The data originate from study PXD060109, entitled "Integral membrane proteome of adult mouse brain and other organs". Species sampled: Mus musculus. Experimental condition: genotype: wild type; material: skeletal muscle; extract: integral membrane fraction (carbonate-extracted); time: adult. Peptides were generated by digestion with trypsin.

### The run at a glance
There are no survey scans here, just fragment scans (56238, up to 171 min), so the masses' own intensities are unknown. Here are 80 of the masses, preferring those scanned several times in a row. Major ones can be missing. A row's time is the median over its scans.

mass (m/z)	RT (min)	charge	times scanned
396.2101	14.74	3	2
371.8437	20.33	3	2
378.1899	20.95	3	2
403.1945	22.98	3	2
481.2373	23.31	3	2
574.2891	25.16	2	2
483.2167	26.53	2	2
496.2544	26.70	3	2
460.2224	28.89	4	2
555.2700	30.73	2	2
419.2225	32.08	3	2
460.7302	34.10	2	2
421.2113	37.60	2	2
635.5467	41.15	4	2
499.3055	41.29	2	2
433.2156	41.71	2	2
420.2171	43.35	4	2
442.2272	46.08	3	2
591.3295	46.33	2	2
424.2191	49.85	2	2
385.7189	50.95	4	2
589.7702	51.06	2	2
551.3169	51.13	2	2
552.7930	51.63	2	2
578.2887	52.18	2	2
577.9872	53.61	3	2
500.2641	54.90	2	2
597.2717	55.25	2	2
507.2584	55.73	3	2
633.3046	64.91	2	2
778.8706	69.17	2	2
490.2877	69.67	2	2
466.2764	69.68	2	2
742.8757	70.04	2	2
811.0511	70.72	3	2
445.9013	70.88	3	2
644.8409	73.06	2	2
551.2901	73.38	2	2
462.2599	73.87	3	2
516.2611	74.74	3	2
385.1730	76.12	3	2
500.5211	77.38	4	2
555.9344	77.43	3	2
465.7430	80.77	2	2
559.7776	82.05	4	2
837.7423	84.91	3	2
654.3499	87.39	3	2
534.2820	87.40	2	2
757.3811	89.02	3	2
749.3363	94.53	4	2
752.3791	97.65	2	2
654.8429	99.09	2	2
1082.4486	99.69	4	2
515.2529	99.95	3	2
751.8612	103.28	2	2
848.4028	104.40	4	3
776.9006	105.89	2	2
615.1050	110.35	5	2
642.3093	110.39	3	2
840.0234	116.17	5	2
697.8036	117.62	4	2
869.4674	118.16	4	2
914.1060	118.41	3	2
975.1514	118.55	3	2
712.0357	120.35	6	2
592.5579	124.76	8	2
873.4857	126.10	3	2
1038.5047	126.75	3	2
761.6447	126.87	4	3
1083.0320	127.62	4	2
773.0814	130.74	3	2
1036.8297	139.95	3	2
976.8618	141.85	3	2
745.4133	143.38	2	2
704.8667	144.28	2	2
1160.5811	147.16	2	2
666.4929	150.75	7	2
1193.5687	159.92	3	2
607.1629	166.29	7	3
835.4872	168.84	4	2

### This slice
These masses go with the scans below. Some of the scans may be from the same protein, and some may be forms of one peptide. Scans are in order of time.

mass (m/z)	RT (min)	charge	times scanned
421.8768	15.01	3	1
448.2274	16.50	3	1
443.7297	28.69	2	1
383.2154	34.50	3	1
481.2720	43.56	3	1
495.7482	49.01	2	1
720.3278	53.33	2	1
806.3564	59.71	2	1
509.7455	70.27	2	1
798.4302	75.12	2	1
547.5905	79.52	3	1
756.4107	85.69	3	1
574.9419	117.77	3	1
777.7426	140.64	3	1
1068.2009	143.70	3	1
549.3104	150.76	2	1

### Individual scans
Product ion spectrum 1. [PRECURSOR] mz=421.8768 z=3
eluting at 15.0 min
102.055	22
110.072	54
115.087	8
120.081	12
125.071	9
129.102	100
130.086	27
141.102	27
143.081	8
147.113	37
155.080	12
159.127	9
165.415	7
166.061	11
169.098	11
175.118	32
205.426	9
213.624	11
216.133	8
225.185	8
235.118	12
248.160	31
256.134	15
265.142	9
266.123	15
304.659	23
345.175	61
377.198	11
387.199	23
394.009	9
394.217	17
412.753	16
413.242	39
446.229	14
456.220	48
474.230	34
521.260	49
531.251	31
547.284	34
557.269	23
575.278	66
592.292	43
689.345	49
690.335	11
Rank 1: RTESTPAGSETK (0.99)
Source protein: P2Y purinoceptor 2 (P2ry2, P35383)
Assigned peaks: 102.055 E immonium; 129.102 y_1-H2O; 130.086 y_1-NH3; 141.102 PA-CO internal; 147.113 y_1; 169.098 PA internal; 248.160 y_2; 345.175 y_7^2; 377.198 y_3; 387.199 b_3; 456.220 b_4-H2O; 474.230 b_4; 521.260 y_5; 547.284 a_5; 557.269 b_5-H2O; 575.278 b_5; 592.292 y_6; 689.345 y_7

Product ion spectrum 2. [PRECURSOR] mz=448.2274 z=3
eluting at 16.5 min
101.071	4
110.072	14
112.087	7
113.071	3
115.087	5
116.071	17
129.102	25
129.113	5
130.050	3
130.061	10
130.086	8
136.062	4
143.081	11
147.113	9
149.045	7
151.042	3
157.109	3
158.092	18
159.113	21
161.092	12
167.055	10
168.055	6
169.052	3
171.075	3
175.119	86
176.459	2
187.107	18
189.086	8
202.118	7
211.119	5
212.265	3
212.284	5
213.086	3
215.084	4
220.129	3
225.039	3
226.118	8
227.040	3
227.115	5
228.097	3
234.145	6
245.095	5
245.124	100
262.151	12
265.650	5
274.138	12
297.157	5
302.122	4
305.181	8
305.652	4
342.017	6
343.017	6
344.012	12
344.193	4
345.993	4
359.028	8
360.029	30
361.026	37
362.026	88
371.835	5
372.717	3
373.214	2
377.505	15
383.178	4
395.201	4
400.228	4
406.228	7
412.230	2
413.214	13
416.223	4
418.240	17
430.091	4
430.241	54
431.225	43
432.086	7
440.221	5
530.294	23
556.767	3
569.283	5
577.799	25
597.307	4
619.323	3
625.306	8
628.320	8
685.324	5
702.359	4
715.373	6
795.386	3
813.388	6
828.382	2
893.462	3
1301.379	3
Rank 1: STARPN(deam)GQPQASK (0.90)
Source protein: Ras-related protein Rab-5B (Rab5b, P61021)
Assigned peaks: 101.071 Q immonium; 112.087 R-NH3 immonium; 129.102 y_1-H2O; 129.113 R immonium; 130.086 y_1-NH3; 147.113 y_1; 161.092 a_2; 171.075 b_2-H2O; 189.086 b_2; 234.145 y_2; 265.650 y_5^2; 305.181 y_3; 305.652 b_6-H2O^2; 416.223 b_4; 530.294 y_5; 569.283 y_11-NH3^2; 577.799 y_11^2; 619.323 y_12-H2O^2; 628.320 y_12^2; 685.324 b_7; 715.373 y_7; 813.388 b_8

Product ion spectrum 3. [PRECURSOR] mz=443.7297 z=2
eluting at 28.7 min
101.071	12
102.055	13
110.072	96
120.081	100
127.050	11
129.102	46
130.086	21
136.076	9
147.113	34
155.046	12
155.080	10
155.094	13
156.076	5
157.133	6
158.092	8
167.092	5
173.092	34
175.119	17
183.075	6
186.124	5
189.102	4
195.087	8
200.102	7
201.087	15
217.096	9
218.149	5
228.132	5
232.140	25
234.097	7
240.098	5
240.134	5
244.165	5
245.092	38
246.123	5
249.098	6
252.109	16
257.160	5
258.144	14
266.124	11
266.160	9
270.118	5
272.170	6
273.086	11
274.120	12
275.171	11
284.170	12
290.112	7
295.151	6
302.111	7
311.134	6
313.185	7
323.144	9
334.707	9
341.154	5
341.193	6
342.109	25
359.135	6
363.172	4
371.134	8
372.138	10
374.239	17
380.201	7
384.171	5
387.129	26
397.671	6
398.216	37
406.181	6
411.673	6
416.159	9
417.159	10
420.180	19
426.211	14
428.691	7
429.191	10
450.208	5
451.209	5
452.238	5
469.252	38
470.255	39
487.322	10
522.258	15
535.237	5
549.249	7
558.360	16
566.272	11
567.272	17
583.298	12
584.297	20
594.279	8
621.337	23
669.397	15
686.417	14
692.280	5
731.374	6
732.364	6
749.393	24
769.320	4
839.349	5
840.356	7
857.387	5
Rank 1: HQVFAER (0.99)
Source protein: Endonuclease/exonuclease/phosphatase family domain-containing protein 1 (Eepd1, Q3TGW2)
Assigned peaks: 101.071 Q immonium; 102.055 E immonium; 110.072 H immonium; 120.081 F immonium; 158.092 y_1-NH3; 175.119 y_1; 249.098 b_2-NH3; 266.124 b_2; 522.258 y_4; 566.272 b_5-NH3; 583.298 b_5; 621.337 y_5; 731.374 y_6-H2O; 732.364 y_6-NH3; 749.393 y_6

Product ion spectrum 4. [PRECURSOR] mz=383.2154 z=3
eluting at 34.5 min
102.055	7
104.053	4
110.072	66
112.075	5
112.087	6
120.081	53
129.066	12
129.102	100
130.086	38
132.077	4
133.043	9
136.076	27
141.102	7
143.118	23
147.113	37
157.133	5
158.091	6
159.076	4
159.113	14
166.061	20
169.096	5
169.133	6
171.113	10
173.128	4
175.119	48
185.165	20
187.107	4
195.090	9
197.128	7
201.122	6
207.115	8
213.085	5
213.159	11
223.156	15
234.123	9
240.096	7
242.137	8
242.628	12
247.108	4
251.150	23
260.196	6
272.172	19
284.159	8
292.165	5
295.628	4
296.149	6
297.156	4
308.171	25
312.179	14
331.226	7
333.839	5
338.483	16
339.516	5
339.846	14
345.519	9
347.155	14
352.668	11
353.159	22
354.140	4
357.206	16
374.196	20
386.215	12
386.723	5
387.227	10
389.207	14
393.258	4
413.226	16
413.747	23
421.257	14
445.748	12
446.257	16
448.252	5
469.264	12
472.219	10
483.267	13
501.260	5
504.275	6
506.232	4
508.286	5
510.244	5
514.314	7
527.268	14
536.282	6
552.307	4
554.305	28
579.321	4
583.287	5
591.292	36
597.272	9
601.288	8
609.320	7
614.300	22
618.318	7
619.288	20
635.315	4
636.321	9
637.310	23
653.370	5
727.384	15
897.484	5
Rank 1: IHGILSNTHR (0.99)
Source protein: Plexin domain-containing protein 2 (Plxdc2, Q9DC11)
Assigned peaks: 110.072 H immonium; 112.087 R-NH3 immonium; 158.091 y_1-NH3; 175.119 y_1; 207.115 y_3^2; 223.156 a_2; 251.150 b_2; 308.171 b_3; 312.179 y_2; 345.519 y_9^3; 353.159 NTH internal; 393.258 a_4; 413.226 y_3; 421.257 b_4; 510.244 y_4-NH3; 527.268 y_4; 597.272 y_5-NH3; 614.300 y_5; 727.384 y_6; 897.484 y_8
Probably mixed in: IVAPPGGR, charge 2, m/z 383.73; its peaks: 213.159 b_2; 386.215 y_4; 483.267 y_5; 554.305 y_6; 653.370 y_7

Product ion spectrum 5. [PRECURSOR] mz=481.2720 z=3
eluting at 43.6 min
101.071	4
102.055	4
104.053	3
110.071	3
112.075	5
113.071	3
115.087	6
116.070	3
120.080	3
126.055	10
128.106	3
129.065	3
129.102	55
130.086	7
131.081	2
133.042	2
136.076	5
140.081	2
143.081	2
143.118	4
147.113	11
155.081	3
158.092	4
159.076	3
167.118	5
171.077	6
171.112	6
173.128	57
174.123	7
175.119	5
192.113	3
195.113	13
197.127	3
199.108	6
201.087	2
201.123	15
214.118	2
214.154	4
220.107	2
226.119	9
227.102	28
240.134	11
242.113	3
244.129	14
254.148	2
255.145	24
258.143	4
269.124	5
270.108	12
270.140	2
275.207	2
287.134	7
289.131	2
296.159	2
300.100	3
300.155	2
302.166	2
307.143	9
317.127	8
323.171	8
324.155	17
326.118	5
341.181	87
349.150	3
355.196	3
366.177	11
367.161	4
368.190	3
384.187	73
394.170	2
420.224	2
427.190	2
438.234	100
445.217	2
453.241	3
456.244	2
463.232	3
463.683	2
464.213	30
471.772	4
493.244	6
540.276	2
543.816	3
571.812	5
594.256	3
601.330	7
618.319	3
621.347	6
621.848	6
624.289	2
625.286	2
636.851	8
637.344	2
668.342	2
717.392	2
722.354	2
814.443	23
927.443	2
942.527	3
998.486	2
Rank 1: SIVAEKPSNQLQK (0.99)
Source protein: Endonuclease/exonuclease/phosphatase family domain-containing protein 1 (Eepd1, Q3TGW2)
Assigned peaks: 101.071 Q immonium; 102.055 E immonium; 129.102 y_1-H2O; 130.086 y_1-NH3; 147.113 y_1; 173.128 a_2; 201.123 b_2; 258.143 y_2-NH3; 471.772 y_8^2; 571.812 y_10^2; 621.347 y_11^2; 621.848 y_11^2 13C; 717.392 y_6; 814.443 y_7; 942.527 y_8

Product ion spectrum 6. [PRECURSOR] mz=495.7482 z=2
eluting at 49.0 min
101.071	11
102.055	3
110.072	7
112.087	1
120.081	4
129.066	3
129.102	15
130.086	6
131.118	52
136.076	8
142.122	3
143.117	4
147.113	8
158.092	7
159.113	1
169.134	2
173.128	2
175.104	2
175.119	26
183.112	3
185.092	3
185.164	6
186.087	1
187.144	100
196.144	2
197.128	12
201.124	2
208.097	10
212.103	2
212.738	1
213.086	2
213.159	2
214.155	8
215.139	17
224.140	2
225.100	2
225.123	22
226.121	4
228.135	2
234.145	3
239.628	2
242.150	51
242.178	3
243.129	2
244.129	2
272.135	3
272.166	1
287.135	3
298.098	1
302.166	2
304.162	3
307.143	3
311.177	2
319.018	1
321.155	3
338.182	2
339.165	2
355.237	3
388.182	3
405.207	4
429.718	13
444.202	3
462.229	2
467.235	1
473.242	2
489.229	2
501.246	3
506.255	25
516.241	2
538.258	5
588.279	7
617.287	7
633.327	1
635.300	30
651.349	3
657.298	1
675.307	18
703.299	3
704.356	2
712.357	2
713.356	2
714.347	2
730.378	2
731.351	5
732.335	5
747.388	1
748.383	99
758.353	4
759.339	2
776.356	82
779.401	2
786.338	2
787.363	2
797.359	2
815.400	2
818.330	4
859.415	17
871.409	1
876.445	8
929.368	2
Rank 1: TITSSYYR (0.99)
Source protein: Ras-related protein Rab-1A (Rab1a, P62821) (or a close relative)
Assigned peaks: 112.087 R-NH3 immonium; 136.076 Y immonium; 158.092 y_1-NH3; 175.119 y_1; 187.144 a_2; 197.128 b_2-H2O; 215.139 b_2; 321.155 y_2-NH3; 338.182 y_2; 501.246 y_3; 588.279 y_4; 635.300 b_6-H2O; 657.298 y_5-H2O; 675.307 y_5; 758.353 y_6-H2O; 776.356 y_6

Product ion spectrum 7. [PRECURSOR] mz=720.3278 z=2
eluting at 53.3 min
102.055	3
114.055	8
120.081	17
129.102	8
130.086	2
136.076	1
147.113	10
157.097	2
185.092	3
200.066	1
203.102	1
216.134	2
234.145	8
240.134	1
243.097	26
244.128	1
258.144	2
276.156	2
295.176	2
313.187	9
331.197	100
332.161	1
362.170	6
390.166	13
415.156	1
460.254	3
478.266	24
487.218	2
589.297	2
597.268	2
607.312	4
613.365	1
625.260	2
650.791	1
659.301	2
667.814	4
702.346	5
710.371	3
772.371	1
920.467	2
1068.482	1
Rank 1: no reliable match

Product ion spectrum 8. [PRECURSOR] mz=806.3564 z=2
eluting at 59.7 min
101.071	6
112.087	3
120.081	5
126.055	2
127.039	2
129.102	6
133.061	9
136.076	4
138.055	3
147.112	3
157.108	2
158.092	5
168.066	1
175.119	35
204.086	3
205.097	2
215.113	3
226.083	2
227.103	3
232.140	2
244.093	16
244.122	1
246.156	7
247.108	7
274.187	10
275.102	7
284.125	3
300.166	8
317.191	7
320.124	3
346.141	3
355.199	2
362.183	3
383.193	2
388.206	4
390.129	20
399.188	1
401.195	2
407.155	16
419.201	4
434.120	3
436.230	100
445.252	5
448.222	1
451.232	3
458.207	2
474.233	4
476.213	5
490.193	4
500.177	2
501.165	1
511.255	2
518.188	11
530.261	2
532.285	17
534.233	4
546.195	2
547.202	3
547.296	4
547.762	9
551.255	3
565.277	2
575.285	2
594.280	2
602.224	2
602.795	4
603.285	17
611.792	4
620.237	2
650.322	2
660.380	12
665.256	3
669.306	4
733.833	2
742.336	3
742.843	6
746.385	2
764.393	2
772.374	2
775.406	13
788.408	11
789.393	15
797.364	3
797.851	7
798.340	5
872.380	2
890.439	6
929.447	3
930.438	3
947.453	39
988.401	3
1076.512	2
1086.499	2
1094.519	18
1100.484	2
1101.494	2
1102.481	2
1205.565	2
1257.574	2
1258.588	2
Rank 1: (pyro)-QYDQFGDDKSQAAR (0.99)
Source protein: DnaJ homolog subfamily B member 12 (Dnajb12, Q9QYI4)
Assigned peaks: 101.071 Q immonium; 112.087 R-NH3 immonium; 120.081 F immonium; 136.076 Y immonium; 157.108 y_1-H2O; 158.092 y_1-NH3; 175.119 y_1; 205.097 FG internal; 244.093 DQ internal; 246.156 y_2; 247.108 a_2; 275.102 b_2; 300.166 y_3-NH3; 317.191 y_3; 320.124 FGD internal; 388.206 y_7^2; 390.129 b_3; 407.155 YDQ internal; 445.252 y_4; 474.233 y_9^2; 490.193 a_4; 500.177 b_4-H2O; 501.165 b_4-NH3; 518.188 b_4; 532.285 y_5; 547.762 y_10^2; 602.795 y_11-H2O^2; 603.285 y_11-NH3^2; 611.792 y_11^2; 660.380 y_6; 665.256 b_5; 669.306 y_12^2; 775.406 y_7; 890.439 y_8; 929.447 y_9-H2O; 947.453 y_9; 1076.512 y_10-H2O; 1094.519 y_10; 1205.565 y_11-NH3

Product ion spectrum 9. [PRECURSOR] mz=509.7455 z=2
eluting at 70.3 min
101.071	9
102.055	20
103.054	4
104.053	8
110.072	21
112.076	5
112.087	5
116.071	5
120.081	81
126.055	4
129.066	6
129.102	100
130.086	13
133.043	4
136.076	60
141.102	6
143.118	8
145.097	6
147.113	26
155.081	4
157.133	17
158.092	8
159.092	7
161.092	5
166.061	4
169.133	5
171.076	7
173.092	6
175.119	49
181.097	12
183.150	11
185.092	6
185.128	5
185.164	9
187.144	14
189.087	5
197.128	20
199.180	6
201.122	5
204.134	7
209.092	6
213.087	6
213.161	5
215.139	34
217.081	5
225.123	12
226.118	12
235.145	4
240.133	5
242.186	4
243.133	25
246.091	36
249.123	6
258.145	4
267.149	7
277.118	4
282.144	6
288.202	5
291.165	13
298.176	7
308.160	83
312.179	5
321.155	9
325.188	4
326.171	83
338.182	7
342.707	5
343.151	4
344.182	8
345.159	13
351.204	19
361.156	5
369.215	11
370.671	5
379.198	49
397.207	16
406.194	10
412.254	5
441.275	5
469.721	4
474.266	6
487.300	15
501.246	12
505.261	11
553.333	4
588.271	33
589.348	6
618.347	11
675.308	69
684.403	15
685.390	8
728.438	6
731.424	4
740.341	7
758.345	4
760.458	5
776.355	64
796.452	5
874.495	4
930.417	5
Relative to scan 6, this peptide measures about 27.99 Da heavier. Shared peaks include scan 6's y_1, y_2, y_3, y_4, y_5 and y_6. Moved by the same mass: that scan's b_2 to 243.133.
Rank 1: (fo)-TITSSYYR (0.75) / T(fo)ITSSYYR (0.10)
Positional isomers that this scan does not fully resolve.
Source protein: Ras-related protein Rab-1A (Rab1a, P62821) (or a close relative)
Assigned peaks (best match): 102.055 a_1; 112.087 R-NH3 immonium; 136.076 Y immonium; 158.092 y_1-NH3; 175.119 y_1; 215.139 a_2; 225.123 b_2-H2O; 243.133 b_2; 321.155 y_2-NH3; 326.171 b_3-H2O; 338.182 y_2; 344.182 b_3; 501.246 y_3; 588.271 y_4; 675.308 y_5; 758.345 y_6-H2O; 776.355 y_6

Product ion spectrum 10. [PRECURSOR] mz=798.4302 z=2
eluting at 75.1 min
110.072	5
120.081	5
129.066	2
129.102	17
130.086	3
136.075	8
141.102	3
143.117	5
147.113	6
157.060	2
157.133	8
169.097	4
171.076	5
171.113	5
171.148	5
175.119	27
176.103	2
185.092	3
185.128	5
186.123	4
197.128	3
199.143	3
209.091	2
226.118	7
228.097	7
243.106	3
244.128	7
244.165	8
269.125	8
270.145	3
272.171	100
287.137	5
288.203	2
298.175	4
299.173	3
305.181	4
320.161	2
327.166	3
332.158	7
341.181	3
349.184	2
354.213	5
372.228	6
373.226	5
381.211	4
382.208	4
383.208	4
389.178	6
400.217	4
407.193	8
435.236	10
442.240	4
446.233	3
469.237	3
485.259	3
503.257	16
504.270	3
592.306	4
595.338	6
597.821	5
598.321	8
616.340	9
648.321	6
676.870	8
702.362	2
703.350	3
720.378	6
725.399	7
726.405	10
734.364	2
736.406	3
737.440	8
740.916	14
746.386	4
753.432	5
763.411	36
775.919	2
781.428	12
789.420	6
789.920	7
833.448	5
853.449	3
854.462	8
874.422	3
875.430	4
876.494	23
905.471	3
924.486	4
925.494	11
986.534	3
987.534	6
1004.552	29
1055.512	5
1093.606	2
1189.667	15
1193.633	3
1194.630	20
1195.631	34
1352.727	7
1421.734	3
Rank 1: TLDAYRLYLQSPR (0.85)
Source protein: Plakophilin-4 (Pkp4, Q68FH0)
Assigned peaks: 136.075 Y immonium; 175.119 y_1; 197.128 b_2-H2O; 272.171 y_2; 382.208 y_6^2; 702.362 b_6-H2O; 703.350 b_6-NH3; 746.386 y_6-NH3; 763.411 y_6; 789.420 prec-H2O^2; 789.920 prec-NH3^2; 833.448 b_7; 876.494 y_7; 1421.734 b_12

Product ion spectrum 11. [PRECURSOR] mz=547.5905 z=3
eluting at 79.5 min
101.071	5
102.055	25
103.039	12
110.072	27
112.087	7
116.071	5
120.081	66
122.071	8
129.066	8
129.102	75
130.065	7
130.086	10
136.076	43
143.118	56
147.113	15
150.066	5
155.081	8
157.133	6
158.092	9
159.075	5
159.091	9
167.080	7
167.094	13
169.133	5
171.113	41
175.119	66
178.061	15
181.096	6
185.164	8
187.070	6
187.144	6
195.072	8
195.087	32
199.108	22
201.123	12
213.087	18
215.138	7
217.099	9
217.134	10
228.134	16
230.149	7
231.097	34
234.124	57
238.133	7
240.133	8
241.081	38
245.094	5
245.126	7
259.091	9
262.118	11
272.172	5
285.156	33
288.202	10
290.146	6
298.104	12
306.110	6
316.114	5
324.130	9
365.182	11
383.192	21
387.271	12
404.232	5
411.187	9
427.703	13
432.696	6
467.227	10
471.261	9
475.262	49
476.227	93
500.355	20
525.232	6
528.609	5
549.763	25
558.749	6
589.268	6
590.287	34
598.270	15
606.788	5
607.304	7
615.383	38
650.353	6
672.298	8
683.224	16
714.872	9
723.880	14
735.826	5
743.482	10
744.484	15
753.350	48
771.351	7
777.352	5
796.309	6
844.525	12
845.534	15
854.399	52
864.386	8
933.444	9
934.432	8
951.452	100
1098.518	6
Rank 1: EEGLNFPTYDGKDR (0.99)
Source protein: Calsequestrin-2 (Casq2, O09161)
Assigned peaks: 102.055 a_1; 112.087 R-NH3 immonium; 120.081 F immonium; 136.076 Y immonium; 143.118 GL-CO internal; 158.092 y_1-NH3; 159.075 EG-CO internal; 171.113 GL internal; 175.119 y_1; 181.096 PT-H2O internal; 187.070 EG internal; 199.108 PT internal; 217.134 FP-CO internal; 228.134 LN internal; 231.097 a_2; 234.124 NF-CO internal; 238.133 y_4^2; 241.081 b_2-H2O; 245.126 FP internal; 259.091 b_2; 262.118 NF internal; 285.156 GLN internal; 290.146 y_2; 298.104 b_3-H2O; 316.114 b_3; 411.187 b_4-H2O; 427.703 y_7^2; 467.227 y_8-H2O^2; 475.262 y_4; 476.227 y_8^2; 525.232 b_5-H2O; 549.763 y_9^2; 590.287 y_5; 598.270 y_10-NH3^2; 606.788 y_10^2; 672.298 b_6-H2O; 753.350 y_6; 854.399 y_7; 933.444 y_8-H2O; 934.432 y_8-NH3; 951.452 y_8; 1098.518 y_9

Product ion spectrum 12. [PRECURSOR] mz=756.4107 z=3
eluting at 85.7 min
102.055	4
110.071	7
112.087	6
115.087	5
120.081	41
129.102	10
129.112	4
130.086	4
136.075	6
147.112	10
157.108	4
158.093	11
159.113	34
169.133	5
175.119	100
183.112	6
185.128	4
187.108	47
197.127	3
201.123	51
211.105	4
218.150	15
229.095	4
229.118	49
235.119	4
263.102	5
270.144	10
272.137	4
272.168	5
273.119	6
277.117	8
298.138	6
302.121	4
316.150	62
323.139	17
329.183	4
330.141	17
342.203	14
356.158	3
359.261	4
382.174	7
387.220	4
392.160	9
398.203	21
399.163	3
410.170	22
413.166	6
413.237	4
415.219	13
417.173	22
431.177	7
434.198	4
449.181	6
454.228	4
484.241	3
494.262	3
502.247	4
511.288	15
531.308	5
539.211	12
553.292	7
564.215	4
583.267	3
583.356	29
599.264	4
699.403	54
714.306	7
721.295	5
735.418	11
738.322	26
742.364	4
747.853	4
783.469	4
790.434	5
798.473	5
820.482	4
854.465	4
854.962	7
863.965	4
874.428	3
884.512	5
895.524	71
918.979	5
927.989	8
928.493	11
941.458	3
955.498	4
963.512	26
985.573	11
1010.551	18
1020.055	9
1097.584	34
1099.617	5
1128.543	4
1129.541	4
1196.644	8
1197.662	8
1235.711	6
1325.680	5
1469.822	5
Rank 1: DLLAEQQPHHLTTTVPLTPR (0.99)
Source protein: Endonuclease/exonuclease/phosphatase family domain-containing protein 1 (Eepd1, Q3TGW2)
Assigned peaks: 102.055 E immonium; 110.071 H immonium; 112.087 R-NH3 immonium; 129.112 R immonium; 157.108 y_1-H2O; 158.093 y_1-NH3; 175.119 y_1; 201.123 a_2; 211.105 b_2-H2O; 229.118 b_2; 272.168 y_2; 342.203 b_3; 413.237 b_4; 583.356 y_5; 735.418 y_13^2; 783.469 y_7; 790.434 y_14-H2O^2; 854.465 y_15-H2O^2; 854.962 y_15-NH3^2; 884.512 y_8; 918.979 y_16-H2O^2; 927.989 y_16^2; 928.493 y_16^2 13C; 963.512 y_17^2; 985.573 y_9; 1020.055 y_18^2; 1235.711 y_11; 1469.822 y_13

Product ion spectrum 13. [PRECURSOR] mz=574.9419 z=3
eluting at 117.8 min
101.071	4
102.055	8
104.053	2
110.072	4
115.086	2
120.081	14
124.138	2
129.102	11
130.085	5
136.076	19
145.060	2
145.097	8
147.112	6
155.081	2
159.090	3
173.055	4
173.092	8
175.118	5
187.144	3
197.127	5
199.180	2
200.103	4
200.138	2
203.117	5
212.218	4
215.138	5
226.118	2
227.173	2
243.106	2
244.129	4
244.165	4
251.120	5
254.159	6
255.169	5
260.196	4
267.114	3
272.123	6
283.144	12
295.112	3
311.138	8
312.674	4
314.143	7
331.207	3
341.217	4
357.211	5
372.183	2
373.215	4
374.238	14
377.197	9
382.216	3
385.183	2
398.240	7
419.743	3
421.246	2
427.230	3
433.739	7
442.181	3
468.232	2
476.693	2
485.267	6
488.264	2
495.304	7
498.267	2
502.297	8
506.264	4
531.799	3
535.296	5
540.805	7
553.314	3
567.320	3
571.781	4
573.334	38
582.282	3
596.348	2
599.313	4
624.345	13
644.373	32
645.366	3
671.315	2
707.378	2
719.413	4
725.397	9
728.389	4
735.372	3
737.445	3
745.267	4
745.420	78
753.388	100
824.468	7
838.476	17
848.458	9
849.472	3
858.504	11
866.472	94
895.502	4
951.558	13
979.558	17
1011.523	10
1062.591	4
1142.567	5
Rank 1: no peptide assigned
Some peaks fit a peptide that may have been co-isolated: RPQLEELITAAQNLK, charge 3, m/z 575.33; its peaks: 147.112 y_1; 254.159 b_2; 260.196 y_2; 374.238 y_3; 495.304 b_4; 502.297 y_4; 573.334 y_5; 624.345 b_5; 644.373 y_6; 745.420 y_7; 753.388 b_6; 858.504 y_8; 866.472 b_7; 979.558 b_8

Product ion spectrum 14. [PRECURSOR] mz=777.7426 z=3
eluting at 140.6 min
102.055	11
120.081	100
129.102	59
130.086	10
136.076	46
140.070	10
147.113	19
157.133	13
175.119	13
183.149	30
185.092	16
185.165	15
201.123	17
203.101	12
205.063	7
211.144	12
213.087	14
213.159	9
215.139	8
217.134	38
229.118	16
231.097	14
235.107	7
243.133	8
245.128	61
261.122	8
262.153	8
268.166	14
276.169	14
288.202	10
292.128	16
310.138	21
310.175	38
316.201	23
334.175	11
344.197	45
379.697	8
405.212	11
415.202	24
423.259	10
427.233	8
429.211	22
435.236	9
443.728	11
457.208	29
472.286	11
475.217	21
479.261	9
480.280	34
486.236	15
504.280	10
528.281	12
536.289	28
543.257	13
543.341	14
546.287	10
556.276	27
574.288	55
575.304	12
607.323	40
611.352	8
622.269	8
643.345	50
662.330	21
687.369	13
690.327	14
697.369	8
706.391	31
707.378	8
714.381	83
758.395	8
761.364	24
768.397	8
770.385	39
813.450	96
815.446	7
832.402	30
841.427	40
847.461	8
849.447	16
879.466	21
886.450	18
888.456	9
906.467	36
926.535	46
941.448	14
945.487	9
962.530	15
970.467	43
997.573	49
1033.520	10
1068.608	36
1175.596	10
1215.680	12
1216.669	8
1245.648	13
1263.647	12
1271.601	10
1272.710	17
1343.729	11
Rank 1: ETPFVPIGM(ox)AGFAAIVAYGLYK (0.99)
Source protein: HIG1 domain family member 1A, mitochondrial (Higd1a, Q9JLR9)
Assigned peaks: 102.055 a_1; 120.081 F immonium; 129.102 y_1-H2O; 130.086 y_1-NH3; 136.076 Y immonium; 147.113 y_1; 183.149 PI-CO internal; 185.165 IV-CO internal; 203.101 a_2; 205.063 GM(ox) internal; 211.144 PI internal; 213.087 b_2-H2O; 213.159 IV internal; 217.134 PF-CO internal; 231.097 b_2; 235.107 AY internal; 245.128 PF internal; 268.166 PIG internal; 292.128 AYG internal; 310.138 b_3-H2O; 310.175 y_2; 334.175 VAY internal; 344.197 PFV internal; 405.212 AYGL internal; 415.202 PIGM(ox) internal; 423.259 y_3; 457.208 b_4-H2O; 475.217 b_4; 480.280 y_4; 486.236 PIGM(ox)A internal; 543.257 PIGM(ox)AG internal; 556.276 b_5-H2O; 574.288 b_5; 611.352 PFVPIG internal; 643.345 y_5; 714.381 y_6; 813.450 y_7; 879.466 y_17^2; 926.535 y_8; 970.467 b_9-H2O; 997.573 y_9; 1068.608 y_10; 1215.680 y_11; 1272.710 y_12; 1343.729 y_13

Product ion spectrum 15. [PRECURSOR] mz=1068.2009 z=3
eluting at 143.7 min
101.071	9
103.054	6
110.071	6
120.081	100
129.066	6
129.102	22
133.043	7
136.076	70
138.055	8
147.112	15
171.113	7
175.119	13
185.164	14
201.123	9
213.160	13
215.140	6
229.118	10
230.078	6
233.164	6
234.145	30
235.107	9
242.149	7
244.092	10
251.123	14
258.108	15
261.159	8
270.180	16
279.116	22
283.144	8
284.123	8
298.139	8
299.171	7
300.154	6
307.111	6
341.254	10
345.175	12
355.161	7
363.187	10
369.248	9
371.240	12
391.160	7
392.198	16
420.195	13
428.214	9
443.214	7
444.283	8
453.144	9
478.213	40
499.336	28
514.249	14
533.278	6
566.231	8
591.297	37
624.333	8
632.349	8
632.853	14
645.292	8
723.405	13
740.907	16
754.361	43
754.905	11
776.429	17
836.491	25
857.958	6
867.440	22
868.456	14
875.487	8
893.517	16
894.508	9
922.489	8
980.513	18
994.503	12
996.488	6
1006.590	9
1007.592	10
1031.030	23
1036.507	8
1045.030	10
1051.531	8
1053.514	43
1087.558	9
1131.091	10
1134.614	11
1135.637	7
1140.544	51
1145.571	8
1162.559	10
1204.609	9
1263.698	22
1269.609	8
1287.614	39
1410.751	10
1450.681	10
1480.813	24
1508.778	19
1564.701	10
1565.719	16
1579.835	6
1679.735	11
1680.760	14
Rank 1: LVGVGPEALGLQEFLDGGYFSGELYLDESK (0.99)
Source protein: Prostamide/prostaglandin F synthase (Prxl2b, Q9DB60)
Assigned peaks: 101.071 Q immonium; 120.081 F immonium; 129.102 y_1-H2O; 136.076 Y immonium; 147.112 y_1; 171.113 LG internal; 185.164 a_2; 201.123 LD-CO internal; 213.160 b_2; 229.118 LD internal; 230.078 DGG internal; 233.164 FL-CO internal; 234.145 y_2; 235.107 FS internal; 242.149 LQ internal; 258.108 QE internal; 261.159 FL internal; 270.180 b_3; 284.123 GPE internal; 298.139 PEA internal; 299.171 GLQ internal; 300.154 GEL internal; 341.254 a_4; 345.175 y_3-H2O; 355.161 GPEA internal; 363.187 y_3; 369.248 b_4; 428.214 GLQE internal; 478.213 y_4; 591.297 y_5; 723.405 b_8; 754.361 y_6; 836.491 b_9; 867.440 y_7; 875.487 b_10-H2O; 893.517 b_10; 996.488 y_8; 1006.590 b_11; 1007.592 b_11 13C; 1053.514 y_9; 1140.544 y_10; 1263.698 b_13; 1269.609 y_11-H2O; 1287.614 y_11; 1410.751 b_14; 1450.681 y_12; 1564.701 y_14; 1679.735 y_15

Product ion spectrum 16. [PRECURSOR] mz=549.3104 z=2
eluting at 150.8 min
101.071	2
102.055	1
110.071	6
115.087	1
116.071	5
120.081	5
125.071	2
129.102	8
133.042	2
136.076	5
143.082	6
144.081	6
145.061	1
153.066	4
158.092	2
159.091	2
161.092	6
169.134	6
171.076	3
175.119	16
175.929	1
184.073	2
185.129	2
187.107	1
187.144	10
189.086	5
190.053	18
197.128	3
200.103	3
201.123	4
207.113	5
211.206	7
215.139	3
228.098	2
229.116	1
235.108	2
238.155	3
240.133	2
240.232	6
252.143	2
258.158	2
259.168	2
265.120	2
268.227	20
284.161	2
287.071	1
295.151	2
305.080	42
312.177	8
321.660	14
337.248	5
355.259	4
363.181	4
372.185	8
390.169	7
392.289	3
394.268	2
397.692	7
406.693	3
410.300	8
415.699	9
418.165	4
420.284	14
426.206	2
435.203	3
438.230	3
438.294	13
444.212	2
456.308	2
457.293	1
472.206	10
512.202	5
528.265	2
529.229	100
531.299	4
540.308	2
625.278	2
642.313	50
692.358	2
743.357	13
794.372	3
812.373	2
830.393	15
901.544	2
Rank 1: (myr)-GSTLGC(cam)HR (0.90)
Source protein: Endonuclease/exonuclease/phosphatase family domain-containing protein 1 (Eepd1, Q3TGW2)
Assigned peaks: 110.071 H immonium; 133.042 C(cam) immonium; 158.092 y_1-NH3; 161.092 ST-CO internal; 171.076 ST-H2O internal; 175.119 y_1; 187.144 TL-CO internal; 189.086 ST internal; 197.128 TL-H2O internal; 215.139 TL internal; 240.232 a_1; 265.120 y_4^2; 268.227 b_1; 295.151 y_2-NH3; 312.177 y_2; 321.660 y_5^2; 337.248 b_2-H2O; 355.259 b_2; 363.181 y_6-H2O^2; 372.185 y_6^2; 406.693 y_7-H2O^2; 415.699 y_7^2; 438.294 b_3-H2O; 456.308 b_3; 472.206 y_3; 512.202 y_4-NH3; 529.229 y_4; 540.308 prec-H2O^2; 642.313 y_5; 743.357 y_6; 830.393 y_7

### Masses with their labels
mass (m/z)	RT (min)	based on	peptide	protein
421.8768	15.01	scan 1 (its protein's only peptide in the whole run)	RTESTPAGSETK	P2ry2 (rests on one peptide)
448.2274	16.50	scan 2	STARPN(deam)GQPQASK	Rab5b
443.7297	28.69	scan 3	HQVFAER	Eepd1
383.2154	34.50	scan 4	IHGILSNTHR	Plxdc2
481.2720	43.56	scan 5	SIVAEKPSNQLQK	Eepd1
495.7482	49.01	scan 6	TITSSYYR	Rab1a (or a close relative)
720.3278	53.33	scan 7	unknown	-
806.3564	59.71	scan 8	(pyro)-QYDQFGDDKSQAAR	Dnajb12
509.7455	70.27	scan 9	(fo)-TITSSYYR (site uncertain)	Rab1a (or a close relative)
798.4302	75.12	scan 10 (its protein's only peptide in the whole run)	TLDAYRLYLQSPR	Pkp4 (rests on one peptide)
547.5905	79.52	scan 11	EEGLNFPTYDGKDR	Casq2
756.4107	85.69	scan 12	DLLAEQQPHHLTTTVPLTPR	Eepd1
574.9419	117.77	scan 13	unknown	-
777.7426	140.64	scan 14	ETPFVPIGM(ox)AGFAAIVAYGLYK	Higd1a
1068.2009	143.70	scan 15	LVGVGPEALGLQEFLDGGYFSGELYLDESK	Prxl2b
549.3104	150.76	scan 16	(myr)-GSTLGC(cam)HR	Eepd1

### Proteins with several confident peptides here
- Scans 3, 5, 12 and 16: 4 peptides of Endonuclease/exonuclease/phosphatase family domain-containing protein 1 (Eepd1, Q3TGW2). These scans cover residues 2-9, 117-136, 193-199 and 335-347 of its 569 residues.